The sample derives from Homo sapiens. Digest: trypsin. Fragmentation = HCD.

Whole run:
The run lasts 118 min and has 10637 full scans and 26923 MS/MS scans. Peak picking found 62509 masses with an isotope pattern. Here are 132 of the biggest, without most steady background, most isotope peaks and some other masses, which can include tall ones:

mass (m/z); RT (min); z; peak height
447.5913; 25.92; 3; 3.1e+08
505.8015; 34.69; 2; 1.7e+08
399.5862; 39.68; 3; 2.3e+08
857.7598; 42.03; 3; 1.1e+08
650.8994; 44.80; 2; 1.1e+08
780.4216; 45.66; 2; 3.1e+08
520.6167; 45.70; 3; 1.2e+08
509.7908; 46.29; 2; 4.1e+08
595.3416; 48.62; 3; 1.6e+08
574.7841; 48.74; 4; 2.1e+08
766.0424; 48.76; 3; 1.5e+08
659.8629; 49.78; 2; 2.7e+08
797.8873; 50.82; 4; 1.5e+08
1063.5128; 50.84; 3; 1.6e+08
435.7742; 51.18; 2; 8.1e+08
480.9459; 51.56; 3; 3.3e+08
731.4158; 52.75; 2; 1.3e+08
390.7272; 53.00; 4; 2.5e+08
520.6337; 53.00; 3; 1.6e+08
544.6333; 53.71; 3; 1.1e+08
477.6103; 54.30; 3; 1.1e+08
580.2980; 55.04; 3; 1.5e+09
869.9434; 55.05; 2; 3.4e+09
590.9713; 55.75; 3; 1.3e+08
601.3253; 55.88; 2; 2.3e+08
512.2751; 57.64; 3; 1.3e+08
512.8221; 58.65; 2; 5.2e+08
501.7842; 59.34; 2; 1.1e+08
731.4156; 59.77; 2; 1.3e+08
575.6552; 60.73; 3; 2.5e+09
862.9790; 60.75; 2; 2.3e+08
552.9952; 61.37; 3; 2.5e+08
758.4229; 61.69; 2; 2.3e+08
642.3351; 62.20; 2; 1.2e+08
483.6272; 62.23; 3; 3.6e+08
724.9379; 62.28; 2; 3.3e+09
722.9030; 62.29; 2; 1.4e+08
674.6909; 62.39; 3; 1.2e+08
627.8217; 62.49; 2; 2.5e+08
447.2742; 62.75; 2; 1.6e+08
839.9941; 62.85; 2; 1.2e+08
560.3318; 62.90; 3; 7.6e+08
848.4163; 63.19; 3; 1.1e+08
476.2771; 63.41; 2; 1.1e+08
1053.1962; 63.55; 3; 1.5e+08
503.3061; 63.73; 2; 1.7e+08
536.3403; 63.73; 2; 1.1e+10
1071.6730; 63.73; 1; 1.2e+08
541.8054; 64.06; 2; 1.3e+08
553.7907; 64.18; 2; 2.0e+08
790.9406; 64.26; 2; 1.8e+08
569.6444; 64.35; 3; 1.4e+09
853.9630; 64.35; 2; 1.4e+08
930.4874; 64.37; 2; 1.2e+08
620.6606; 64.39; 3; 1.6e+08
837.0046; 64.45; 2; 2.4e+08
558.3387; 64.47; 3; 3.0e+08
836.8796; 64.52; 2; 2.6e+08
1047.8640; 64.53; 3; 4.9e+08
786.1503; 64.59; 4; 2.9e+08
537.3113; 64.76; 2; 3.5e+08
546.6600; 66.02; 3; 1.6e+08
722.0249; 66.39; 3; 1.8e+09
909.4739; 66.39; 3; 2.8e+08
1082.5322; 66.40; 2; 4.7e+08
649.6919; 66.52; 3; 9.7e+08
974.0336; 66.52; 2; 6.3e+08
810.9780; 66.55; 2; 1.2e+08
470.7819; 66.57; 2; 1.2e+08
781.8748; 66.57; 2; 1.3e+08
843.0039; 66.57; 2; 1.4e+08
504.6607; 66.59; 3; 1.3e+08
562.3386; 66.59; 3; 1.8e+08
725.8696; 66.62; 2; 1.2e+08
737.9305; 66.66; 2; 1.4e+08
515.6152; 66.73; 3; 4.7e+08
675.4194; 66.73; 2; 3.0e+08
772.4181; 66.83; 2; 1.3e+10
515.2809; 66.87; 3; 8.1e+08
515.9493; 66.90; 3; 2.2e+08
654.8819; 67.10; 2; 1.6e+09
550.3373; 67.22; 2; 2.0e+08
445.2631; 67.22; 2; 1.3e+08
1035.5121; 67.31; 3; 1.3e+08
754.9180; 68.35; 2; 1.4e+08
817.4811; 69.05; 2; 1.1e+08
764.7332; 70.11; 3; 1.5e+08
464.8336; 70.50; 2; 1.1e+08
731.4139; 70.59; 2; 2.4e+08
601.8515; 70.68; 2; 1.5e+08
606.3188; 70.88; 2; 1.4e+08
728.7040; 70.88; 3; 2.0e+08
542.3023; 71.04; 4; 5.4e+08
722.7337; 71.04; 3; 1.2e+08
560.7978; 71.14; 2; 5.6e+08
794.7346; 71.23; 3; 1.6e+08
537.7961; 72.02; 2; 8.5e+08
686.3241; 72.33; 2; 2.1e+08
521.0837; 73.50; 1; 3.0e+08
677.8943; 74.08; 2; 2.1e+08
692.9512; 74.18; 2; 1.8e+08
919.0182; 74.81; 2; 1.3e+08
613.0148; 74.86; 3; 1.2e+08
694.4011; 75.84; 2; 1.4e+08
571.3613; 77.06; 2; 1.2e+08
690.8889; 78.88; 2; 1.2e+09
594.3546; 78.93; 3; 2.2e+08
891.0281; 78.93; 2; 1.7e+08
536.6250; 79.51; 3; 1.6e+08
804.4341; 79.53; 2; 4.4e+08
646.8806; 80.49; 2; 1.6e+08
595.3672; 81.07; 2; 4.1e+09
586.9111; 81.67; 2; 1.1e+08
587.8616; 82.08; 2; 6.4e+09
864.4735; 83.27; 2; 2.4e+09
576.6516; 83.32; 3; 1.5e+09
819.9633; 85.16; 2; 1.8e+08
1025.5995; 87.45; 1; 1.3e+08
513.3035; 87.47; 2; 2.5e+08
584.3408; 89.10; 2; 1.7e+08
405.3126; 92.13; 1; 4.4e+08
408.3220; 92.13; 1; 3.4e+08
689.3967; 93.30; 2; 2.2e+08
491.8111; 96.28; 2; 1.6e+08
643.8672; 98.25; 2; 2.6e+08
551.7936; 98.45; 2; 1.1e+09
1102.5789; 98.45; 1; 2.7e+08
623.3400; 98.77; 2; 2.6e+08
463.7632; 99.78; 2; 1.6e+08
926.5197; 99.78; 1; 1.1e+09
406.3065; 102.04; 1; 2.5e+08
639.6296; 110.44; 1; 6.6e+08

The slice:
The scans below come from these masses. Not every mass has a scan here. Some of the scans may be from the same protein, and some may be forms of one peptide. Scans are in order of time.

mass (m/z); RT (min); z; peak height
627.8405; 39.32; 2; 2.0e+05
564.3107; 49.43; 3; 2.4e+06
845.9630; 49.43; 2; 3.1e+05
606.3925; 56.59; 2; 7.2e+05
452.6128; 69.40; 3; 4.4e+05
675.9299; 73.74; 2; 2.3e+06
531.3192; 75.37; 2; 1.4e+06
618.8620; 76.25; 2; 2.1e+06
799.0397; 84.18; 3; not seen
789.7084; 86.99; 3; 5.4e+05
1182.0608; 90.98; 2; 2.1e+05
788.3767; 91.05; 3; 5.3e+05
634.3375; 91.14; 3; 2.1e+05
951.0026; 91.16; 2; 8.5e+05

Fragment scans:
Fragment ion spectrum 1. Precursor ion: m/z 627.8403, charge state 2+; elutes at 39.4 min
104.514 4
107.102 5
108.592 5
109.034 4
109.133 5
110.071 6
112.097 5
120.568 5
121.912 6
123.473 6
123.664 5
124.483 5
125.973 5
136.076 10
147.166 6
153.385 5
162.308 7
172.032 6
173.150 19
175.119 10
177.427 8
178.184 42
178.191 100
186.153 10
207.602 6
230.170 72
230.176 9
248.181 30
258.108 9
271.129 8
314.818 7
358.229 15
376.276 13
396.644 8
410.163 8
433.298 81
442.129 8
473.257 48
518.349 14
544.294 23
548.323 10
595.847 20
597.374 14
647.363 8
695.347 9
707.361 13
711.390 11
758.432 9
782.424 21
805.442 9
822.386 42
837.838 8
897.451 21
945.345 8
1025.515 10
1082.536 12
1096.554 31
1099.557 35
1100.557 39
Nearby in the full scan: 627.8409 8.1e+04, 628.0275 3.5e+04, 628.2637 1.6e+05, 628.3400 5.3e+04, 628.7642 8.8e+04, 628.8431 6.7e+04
What each peak is: immonium Y at 136.08 | whole tag at 230.17 | b1+ at 358.23 | y1+ at 376.28 | y2+ at 433.30 | b2+ at 473.26 | b3+ at 544.29 | y3+ at 548.32 | b4+ at 707.36 | y4+ at 711.39 | y5+ at 782.42 | b5+ at 822.39 | y6+ at 897.45
Top candidate: (tmt)-QDAYDGK(tmt) [secure, 99%]
Protein: HLA class I histocompatibility antigen, A alpha chain (HLA-A, P04439)

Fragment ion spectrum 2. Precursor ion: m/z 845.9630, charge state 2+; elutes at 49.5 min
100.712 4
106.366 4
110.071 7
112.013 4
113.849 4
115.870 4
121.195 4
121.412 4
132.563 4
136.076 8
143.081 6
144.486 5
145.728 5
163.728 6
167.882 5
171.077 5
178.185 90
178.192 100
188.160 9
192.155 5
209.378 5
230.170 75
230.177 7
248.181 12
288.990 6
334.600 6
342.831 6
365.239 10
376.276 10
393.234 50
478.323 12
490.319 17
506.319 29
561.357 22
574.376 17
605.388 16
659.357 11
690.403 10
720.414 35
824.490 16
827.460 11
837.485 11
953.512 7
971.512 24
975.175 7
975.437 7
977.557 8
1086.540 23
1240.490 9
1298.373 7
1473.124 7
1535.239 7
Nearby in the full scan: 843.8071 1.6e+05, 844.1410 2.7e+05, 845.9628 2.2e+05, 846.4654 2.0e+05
What each peak is: immonium H at 110.07 | immonium Y at 136.08 | whole tag at 230.17 | a1+ at 365.24 | y1+ at 376.28 | b1+ at 393.23 | a2+ at 478.32 | y2+ at 490.32 | b2+ at 506.32 | y3+ at 561.36 | b3+ at 605.39 | y4+ at 690.40 | b4+ at 720.41 | y5+ at 827.46 | y7+ at 971.51 | y8+ at 1086.54
Top candidate: (tmt)-YIVN(deam)GSHEANK(tmt) [probable, 90%]
Protein: Eukaryotic translation initiation factor 5 (EIF5, P55010)

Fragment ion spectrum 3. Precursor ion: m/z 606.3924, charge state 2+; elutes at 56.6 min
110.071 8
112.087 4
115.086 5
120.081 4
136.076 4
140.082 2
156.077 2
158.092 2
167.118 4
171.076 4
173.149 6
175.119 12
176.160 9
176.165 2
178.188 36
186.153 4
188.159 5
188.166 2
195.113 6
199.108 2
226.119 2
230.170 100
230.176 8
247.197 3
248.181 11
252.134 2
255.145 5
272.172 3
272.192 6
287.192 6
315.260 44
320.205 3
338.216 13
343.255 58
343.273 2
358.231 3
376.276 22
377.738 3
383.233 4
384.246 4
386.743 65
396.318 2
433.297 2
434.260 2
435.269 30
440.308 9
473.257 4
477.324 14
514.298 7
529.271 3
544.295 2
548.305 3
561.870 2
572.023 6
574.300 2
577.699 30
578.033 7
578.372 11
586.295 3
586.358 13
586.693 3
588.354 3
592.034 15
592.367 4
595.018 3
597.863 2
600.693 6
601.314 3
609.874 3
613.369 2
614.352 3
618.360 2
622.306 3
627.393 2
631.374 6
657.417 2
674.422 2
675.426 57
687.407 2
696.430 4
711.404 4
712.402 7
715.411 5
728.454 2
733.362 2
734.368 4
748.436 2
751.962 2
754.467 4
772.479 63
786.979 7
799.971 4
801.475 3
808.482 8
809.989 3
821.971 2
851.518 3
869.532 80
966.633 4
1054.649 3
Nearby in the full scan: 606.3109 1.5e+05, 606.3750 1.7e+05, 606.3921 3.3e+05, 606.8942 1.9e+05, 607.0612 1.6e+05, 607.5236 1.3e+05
What each peak is: int(PP-CO) at 167.12 | int(PP) at 195.11 | int(PT) at 199.11 | whole tag at 230.17 | a1+ at 315.26 | y4++ at 338.22 | b1+ at 343.26 | y1+ at 376.28 | y5-H2O++ at 377.74 | y5++ at 386.74 | y6++ at 435.27 | b2+ at 440.31 | y2+ at 477.32 | y3+ at 578.37 | y4-H2O+ at 657.42 | y4+ at 675.43 | y5-H2O+ at 754.47 | y5+ at 772.48 | y6-H2O+ at 851.52 | y6+ at 869.53
Top candidate: (tmt)-LPPPTTK(tmt) [probable, 95%]
Protein: Polyunsaturated fatty acid lipoxygenase ALOX15 (ALOX15, P16050)

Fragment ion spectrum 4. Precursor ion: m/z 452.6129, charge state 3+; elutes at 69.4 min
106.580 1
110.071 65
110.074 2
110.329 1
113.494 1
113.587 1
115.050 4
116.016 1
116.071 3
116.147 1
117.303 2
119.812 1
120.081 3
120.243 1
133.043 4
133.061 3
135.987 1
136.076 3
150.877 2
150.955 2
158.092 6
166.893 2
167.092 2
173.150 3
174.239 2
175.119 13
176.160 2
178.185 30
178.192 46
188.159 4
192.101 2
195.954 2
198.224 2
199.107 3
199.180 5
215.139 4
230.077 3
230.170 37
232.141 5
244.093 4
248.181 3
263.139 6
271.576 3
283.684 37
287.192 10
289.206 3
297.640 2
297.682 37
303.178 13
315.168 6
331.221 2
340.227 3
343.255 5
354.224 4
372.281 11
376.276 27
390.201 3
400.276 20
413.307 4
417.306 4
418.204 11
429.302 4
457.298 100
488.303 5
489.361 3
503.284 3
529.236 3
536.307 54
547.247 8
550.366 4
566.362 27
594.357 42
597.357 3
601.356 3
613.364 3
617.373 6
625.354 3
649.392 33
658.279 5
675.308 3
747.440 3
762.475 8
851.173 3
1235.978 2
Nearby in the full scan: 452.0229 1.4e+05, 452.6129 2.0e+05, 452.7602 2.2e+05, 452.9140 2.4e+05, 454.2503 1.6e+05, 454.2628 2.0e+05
What each peak is: immonium H at 110.07 | immonium C(cam) at 133.04 | whole tag at 230.17 | b1+ at 287.19 | b4++ at 297.68 | b5++ at 354.22 | a2+ at 372.28 | y1+ at 376.28 | b2+ at 400.28 | a3+ at 429.30 | b3+ at 457.30 | y2+ at 536.31 | a4+ at 566.36 | b4+ at 594.36 | y3+ at 649.39 | y4+ at 762.48
Top candidate: (tmt)-GIGHLLC(cam)K(tmt) [secure, 99%]
Protein: D-glutamate cyclase, mitochondrial (DGLUCY, Q7Z3D6)

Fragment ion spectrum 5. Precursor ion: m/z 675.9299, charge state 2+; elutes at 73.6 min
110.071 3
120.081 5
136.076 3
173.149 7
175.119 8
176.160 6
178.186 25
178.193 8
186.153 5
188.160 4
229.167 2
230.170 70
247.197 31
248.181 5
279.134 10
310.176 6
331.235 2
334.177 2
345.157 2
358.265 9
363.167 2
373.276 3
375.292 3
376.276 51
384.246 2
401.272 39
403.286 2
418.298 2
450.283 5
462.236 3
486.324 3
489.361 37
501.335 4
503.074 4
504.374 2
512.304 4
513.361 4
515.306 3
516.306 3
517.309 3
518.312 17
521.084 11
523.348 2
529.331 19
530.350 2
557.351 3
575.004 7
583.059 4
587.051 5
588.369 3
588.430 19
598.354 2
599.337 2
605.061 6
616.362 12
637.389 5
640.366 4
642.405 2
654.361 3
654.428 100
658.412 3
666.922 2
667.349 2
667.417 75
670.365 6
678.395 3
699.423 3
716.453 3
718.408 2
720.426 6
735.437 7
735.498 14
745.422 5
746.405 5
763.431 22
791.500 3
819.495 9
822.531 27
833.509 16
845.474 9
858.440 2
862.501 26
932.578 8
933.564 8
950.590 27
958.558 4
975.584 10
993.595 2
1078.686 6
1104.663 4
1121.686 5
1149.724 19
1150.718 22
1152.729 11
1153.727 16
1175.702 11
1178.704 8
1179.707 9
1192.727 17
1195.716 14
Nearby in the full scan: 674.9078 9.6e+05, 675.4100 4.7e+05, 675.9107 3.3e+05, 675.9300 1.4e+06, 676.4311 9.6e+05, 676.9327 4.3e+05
What each peak is: immonium F at 120.08 | whole tag at 230.17 | y1-H2O+ at 358.27 | y1+ at 376.28 | y2+ at 489.36 | a3+ at 588.37 | y3+ at 588.43 | b3-H2O+ at 598.35 | b3-NH3+ at 599.34 | b3+ at 616.36 | precursor-H2O++ at 666.92 | precursor-NH3++ at 667.42 | a4+ at 735.44 | y4+ at 735.50 | b4-H2O+ at 745.42 | b4-NH3+ at 746.41 | b4+ at 763.43 | b5-NH3+ at 845.47 | b5+ at 862.50 | b6-NH3+ at 958.56 | b6+ at 975.58
Top candidate: (tmt)-RETFVLK(tmt) [probable, 95%]
Protein: Proline/serine-rich coiled-coil protein 1 (PSRC1, Q6PGN9)

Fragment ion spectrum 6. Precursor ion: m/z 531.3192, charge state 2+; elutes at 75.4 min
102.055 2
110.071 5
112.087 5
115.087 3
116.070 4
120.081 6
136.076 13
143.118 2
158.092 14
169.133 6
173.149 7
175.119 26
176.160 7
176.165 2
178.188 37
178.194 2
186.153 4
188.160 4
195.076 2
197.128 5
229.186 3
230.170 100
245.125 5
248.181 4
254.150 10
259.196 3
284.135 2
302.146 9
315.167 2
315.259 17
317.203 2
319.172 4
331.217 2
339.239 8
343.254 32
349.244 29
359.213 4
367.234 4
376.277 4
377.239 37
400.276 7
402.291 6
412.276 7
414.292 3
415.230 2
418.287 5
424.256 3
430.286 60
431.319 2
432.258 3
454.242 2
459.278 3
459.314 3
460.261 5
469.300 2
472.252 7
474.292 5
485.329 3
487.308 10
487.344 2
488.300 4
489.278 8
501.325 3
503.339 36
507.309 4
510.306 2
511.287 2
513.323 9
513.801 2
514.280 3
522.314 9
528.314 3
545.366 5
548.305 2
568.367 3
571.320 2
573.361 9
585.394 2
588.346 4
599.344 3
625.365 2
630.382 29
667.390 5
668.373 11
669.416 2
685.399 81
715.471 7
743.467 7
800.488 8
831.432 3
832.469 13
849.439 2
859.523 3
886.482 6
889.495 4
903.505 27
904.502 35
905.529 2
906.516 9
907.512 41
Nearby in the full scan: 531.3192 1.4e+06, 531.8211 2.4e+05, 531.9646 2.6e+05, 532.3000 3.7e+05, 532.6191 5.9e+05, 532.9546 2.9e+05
What each peak is: immonium R-NH3 at 112.09 | immonium F at 120.08 | y1-NH3+ at 158.09 | y1+ at 175.12 | whole tag at 230.17 | y2-NH3+ at 245.13 | int(PVG) at 254.15 | y3-NH3+ at 302.15 | int(GLGS) at 315.17 | y3+ at 319.17 | a1+ at 349.24 | int(PVGL) at 367.23 | b1+ at 377.24 | y4-NH3+ at 415.23 | int(PVGLG) at 424.26 | y4+ at 432.26 | y5-NH3+ at 472.25 | b2+ at 474.29 | y5+ at 489.28 | int(PVGLGS) at 511.29 | precursor-H2O++ at 522.31 | a3+ at 545.37 | y6-NH3+ at 571.32 | b3+ at 573.36 | y6+ at 588.35 | b4+ at 630.38 | y7-H2O+ at 667.39 | y7-NH3+ at 668.37 | y7+ at 685.40 | a5+ at 715.47 | b5+ at 743.47 | b6+ at 800.49
Top candidate: (tmt)-FPVGLGSR [secure, 99%]
Protein: Aldehyde oxidase (AOX1, Q06278)

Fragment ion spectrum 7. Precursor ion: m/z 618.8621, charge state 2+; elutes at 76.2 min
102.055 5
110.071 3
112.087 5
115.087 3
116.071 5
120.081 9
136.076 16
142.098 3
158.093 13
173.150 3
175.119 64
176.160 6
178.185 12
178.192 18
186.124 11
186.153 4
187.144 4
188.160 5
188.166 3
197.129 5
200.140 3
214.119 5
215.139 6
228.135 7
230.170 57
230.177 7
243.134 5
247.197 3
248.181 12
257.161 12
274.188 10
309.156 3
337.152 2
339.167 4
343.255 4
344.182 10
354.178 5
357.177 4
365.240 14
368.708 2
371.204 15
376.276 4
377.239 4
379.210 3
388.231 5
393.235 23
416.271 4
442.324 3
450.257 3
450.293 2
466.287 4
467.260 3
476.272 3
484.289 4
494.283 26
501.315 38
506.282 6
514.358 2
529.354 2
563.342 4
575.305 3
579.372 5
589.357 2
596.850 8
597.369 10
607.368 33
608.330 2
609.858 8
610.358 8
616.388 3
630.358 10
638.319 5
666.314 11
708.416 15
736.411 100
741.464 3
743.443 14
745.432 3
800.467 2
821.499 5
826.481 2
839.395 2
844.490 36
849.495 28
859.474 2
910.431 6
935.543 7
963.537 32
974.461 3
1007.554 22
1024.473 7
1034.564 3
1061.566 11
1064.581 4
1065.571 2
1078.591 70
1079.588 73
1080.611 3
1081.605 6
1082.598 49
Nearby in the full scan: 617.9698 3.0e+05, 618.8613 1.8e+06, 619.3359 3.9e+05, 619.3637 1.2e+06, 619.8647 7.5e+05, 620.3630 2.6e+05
What each peak is: immonium E at 102.06 | immonium R-NH3 at 112.09 | immonium Y at 136.08 | y1-NH3+ at 158.09 | y1+ at 175.12 | int(NV-CO) at 186.12 | int(TL-CO) at 187.14 | int(TL-H2O) at 197.13 | int(IN-CO) at 200.14 | int(NV) at 214.12 | int(TL) at 215.14 | int(IN) at 228.14 | whole tag at 230.17 | int(LE) at 243.13 | y2-NH3+ at 257.16 | y2+ at 274.19 | int(EIN-H2O) at 339.17 | int(TLE) at 344.18 | int(EIN) at 357.18 | a1+ at 365.24 | y3-NH3+ at 371.20 | y3+ at 388.23 | b1+ at 393.24 | a2+ at 466.29 | b2-H2O+ at 476.27 | y4-NH3+ at 484.29 | b2+ at 494.28 | y4+ at 501.32 | a3+ at 579.37 | b3-H2O+ at 589.36 | b3+ at 607.37 | precursor-H2O++ at 609.86 | precursor-H2O++ isotope at 610.36 | y5+ at 630.36 | a4+ at 708.42 | b4+ at 736.41 | y6+ at 743.44 | a5+ at 821.50 | y7-H2O+ at 826.48 | y7+ at 844.49 | b5+ at 849.50 | a6+ at 935.54 | b6+ at 963.54
Top candidate: (tmt)-YTLEINVR [secure, 99%]
Protein: Polyunsaturated fatty acid lipoxygenase ALOX15 (ALOX15, P16050)

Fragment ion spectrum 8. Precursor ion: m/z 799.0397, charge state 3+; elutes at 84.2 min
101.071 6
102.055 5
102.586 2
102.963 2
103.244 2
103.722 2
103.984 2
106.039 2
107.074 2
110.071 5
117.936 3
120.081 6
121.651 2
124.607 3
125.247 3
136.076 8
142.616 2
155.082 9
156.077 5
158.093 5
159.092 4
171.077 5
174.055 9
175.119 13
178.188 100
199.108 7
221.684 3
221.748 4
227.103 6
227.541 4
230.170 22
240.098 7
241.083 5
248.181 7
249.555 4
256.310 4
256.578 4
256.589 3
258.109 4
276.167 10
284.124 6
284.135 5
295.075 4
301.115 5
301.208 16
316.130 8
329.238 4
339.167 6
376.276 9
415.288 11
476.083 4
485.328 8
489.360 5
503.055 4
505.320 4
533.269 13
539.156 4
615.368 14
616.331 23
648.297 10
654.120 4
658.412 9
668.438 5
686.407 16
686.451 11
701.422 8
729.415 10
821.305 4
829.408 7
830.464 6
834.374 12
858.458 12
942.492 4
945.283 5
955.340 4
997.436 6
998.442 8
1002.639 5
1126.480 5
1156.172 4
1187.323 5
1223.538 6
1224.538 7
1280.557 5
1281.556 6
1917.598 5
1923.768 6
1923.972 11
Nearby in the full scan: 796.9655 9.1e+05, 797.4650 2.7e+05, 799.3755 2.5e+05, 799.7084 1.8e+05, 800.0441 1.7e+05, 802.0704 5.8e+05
What each peak is: immonium Q at 101.07 | immonium E at 102.06 | immonium Y at 136.08 | y1-NH3+ at 158.09 | immonium W at 159.09 | y1+ at 175.12 | whole tag at 230.17 | y2+ at 276.17 | int(EGP) at 284.12 | b1+ at 301.21 | y4+ at 533.27 | b3+ at 616.33 | y5+ at 648.30 | a4+ at 701.42 | b4+ at 729.42 | a5+ at 830.46 | y6+ at 834.37 | b5+ at 858.46 | y7+ at 997.44 | y8+ at 1126.48 | y9+ at 1223.54 | y9+ isotope at 1224.54 | y10+ at 1280.56 | y10+ isotope at 1281.56
Top candidate: (tmt)-APW(diox)IEQEGPEYWDQETR [probable, 90%]
Protein: HLA class I histocompatibility antigen, A alpha chain (HLA-A, P04439)

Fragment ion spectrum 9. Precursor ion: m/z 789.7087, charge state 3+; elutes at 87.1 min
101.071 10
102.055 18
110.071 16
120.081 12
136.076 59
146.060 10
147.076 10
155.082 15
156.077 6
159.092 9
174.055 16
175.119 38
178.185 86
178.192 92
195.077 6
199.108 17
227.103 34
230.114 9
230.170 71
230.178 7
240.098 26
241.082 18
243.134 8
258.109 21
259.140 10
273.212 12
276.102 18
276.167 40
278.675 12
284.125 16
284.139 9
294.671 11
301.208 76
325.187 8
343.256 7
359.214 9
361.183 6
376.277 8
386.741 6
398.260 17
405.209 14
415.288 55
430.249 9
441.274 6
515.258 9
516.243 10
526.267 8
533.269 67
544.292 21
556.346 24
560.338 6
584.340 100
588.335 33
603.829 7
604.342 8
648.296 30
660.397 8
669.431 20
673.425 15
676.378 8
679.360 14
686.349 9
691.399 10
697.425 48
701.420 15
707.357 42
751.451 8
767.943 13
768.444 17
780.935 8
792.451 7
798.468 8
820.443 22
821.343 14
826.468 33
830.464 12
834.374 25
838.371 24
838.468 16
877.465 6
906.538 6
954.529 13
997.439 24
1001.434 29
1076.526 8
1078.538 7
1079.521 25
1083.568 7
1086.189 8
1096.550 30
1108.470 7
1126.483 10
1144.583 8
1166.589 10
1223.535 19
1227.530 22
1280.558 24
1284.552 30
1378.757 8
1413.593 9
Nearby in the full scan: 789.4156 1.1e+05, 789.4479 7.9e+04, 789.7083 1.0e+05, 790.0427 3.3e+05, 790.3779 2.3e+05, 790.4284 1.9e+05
What each peak is: nothing assigned
Top candidate: unidentified

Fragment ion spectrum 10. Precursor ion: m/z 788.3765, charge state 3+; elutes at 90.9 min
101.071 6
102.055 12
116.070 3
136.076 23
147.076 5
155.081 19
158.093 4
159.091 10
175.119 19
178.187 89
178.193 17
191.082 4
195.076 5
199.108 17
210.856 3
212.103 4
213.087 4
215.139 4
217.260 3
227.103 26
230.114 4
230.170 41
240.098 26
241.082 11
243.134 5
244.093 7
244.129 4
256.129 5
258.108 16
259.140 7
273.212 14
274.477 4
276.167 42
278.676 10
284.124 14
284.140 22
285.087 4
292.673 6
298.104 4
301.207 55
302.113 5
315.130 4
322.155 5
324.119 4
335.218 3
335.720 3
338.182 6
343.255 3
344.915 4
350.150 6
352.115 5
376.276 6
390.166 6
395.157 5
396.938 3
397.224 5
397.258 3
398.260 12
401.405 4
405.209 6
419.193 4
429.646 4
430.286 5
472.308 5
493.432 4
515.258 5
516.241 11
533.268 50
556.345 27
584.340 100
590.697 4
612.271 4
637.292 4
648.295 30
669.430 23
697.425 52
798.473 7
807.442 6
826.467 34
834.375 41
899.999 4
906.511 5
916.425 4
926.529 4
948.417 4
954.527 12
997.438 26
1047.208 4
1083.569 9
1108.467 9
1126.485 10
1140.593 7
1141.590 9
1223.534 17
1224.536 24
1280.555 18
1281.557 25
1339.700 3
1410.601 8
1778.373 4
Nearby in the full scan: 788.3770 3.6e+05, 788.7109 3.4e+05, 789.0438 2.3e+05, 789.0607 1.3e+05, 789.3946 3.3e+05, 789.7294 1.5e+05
Relative to scan 8, the neutral mass is about 31.99 Da lighter. Recurring here: scan 8's y2+, y4+, y5+, y6+, y7+, y8+, y9+ and y10+. Shifted by that mass: scan 8's b3+ to 584.34, b4+ to 697.43, b5+ to 826.47.
What each peak is: immonium Q at 101.07 | immonium E at 102.06 | immonium Y at 136.08 | int(GP) at 155.08 | y1-NH3+ at 158.09 | immonium W at 159.09 | y1+ at 175.12 | int(PE-CO) at 199.11 | int(IE-CO) at 215.14 | int(PE) at 227.10 | int(EQ-CO) at 230.11 | whole tag at 230.17 | int(EQ-H2O) at 240.10 | int(IE) at 243.13 | int(DQ) at 244.09 | int(EQ) at 258.11 | y2-NH3+ at 259.14 | a1+ at 273.21 | y2+ at 276.17 | int(EGP) at 284.12 | int(PW) at 284.14 | b1+ at 301.21 | int(WD) at 302.11 | int(QEG) at 315.13 | int(YW-CO) at 322.16 | int(YW) at 350.15 | int(PEY) at 390.17 | int(PWI) at 397.22 | b2+ at 398.26 | y3+ at 405.21 | y4-H2O+ at 515.26 | y4-NH3+ at 516.24 | y4+ at 533.27 | a3+ at 556.35 | b3+ at 584.34 | y9++ at 612.27 | y5+ at 648.30 | a4+ at 669.43 | b4+ at 697.43 | a5+ at 798.47 | b5+ at 826.47 | y6+ at 834.38 | a6+ at 926.53 | b6+ at 954.53 | y7+ at 997.44 | b7+ at 1083.57 | y8-H2O+ at 1108.47 | y8+ at 1126.49 | b8+ at 1140.59 | b8+ isotope at 1141.59 | y9+ at 1223.53 | y9+ isotope at 1224.54 | y10+ at 1280.56 | y10+ isotope at 1281.56
Top candidate: (tmt)-APWIEQEGPEYWDQETR [secure, 99%]
Protein: HLA class I histocompatibility antigen, A alpha chain (HLA-A, P04439)

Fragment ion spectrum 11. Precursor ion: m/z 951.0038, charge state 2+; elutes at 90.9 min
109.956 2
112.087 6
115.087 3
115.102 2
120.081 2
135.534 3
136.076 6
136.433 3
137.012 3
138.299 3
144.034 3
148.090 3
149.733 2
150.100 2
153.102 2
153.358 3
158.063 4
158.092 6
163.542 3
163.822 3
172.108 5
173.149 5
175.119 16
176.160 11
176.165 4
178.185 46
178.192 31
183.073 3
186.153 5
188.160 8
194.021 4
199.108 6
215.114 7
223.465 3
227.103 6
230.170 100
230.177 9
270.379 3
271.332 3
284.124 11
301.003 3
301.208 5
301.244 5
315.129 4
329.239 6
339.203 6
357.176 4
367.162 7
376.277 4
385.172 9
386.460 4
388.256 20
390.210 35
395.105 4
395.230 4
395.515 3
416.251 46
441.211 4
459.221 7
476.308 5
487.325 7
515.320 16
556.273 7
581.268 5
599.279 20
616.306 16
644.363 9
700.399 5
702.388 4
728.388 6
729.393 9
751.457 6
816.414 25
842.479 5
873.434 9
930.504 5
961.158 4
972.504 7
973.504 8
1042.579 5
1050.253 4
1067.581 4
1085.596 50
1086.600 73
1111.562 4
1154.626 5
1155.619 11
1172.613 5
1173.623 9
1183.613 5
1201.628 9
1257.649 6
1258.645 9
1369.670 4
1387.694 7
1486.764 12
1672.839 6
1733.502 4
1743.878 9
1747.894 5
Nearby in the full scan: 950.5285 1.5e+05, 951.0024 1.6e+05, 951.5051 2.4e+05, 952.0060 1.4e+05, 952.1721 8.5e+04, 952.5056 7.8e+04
What each peak is: immonium R-NH3 at 112.09 | y1-NH3+ at 158.09 | y1+ at 175.12 | y2-NH3+ at 215.11 | whole tag at 230.17 | int(PEG) at 284.12 | int(PEGT) at 385.17 | a1+ at 388.26 | y4+ at 390.21 | b1+ at 416.25 | a2+ at 487.33 | b2+ at 515.32 | y6-NH3+ at 599.28 | y6+ at 616.31 | b3+ at 644.36 | y7+ at 729.39 | b5+ at 816.41 | b6+ at 873.43 | b7+ at 972.50 | b7+ isotope at 973.50 | b8-H2O+ at 1067.58 | b8+ at 1085.60 | b9+ at 1172.61 | y13+ at 1257.65 | y13+ isotope at 1258.65 | y14-NH3+ at 1369.67
Top candidate: (tmt)-WVEGN(deam)GVLSLPEGTGR [secure, 98%]
Protein: Polyunsaturated fatty acid lipoxygenase ALOX15 (ALOX15, P16050)

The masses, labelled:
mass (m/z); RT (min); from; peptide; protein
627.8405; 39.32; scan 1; (tmt)-QDAYDGK(tmt); HLA-A
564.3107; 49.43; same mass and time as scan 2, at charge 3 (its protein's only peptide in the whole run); (tmt)-YIVN(deam)GSHEANK(tmt); EIF5 (rests on one peptide)
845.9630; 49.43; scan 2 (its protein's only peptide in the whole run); (tmt)-YIVN(deam)GSHEANK(tmt); EIF5 (rests on one peptide)
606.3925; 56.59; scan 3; (tmt)-LPPPTTK(tmt); ALOX15
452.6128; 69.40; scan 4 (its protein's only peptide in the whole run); (tmt)-GIGHLLC(cam)K(tmt); DGLUCY (rests on one peptide)
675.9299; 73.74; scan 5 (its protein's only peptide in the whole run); (tmt)-RETFVLK(tmt); PSRC1 (rests on one peptide)
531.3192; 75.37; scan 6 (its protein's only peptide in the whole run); (tmt)-FPVGLGSR; AOX1 (rests on one peptide)
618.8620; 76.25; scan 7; (tmt)-YTLEINVR; ALOX15
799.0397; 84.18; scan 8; (tmt)-APW(diox)IEQEGPEYWDQETR; HLA-A
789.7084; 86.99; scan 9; unlabelled; -
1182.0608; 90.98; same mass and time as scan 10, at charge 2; (tmt)-APWIEQEGPEYWDQETR; HLA-A
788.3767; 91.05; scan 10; (tmt)-APWIEQEGPEYWDQETR; HLA-A
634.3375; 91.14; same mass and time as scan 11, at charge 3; (tmt)-WVEGN(deam)GVLSLPEGTGR; ALOX15
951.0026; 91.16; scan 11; (tmt)-WVEGN(deam)GVLSLPEGTGR; ALOX15

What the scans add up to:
- Scans 1, 8 and 10: 2 peptides of HLA class I histocompatibility antigen, A alpha chain (HLA-A, P04439). These scans cover residues 73-89 and 139-145 of its 365 residues.
- Scans 3, 7 and 11: 3 peptides of Polyunsaturated fatty acid lipoxygenase ALOX15 (ALOX15, P16050). These scans cover residues 99-114, 395-402 and 563-569 of its 662 residues.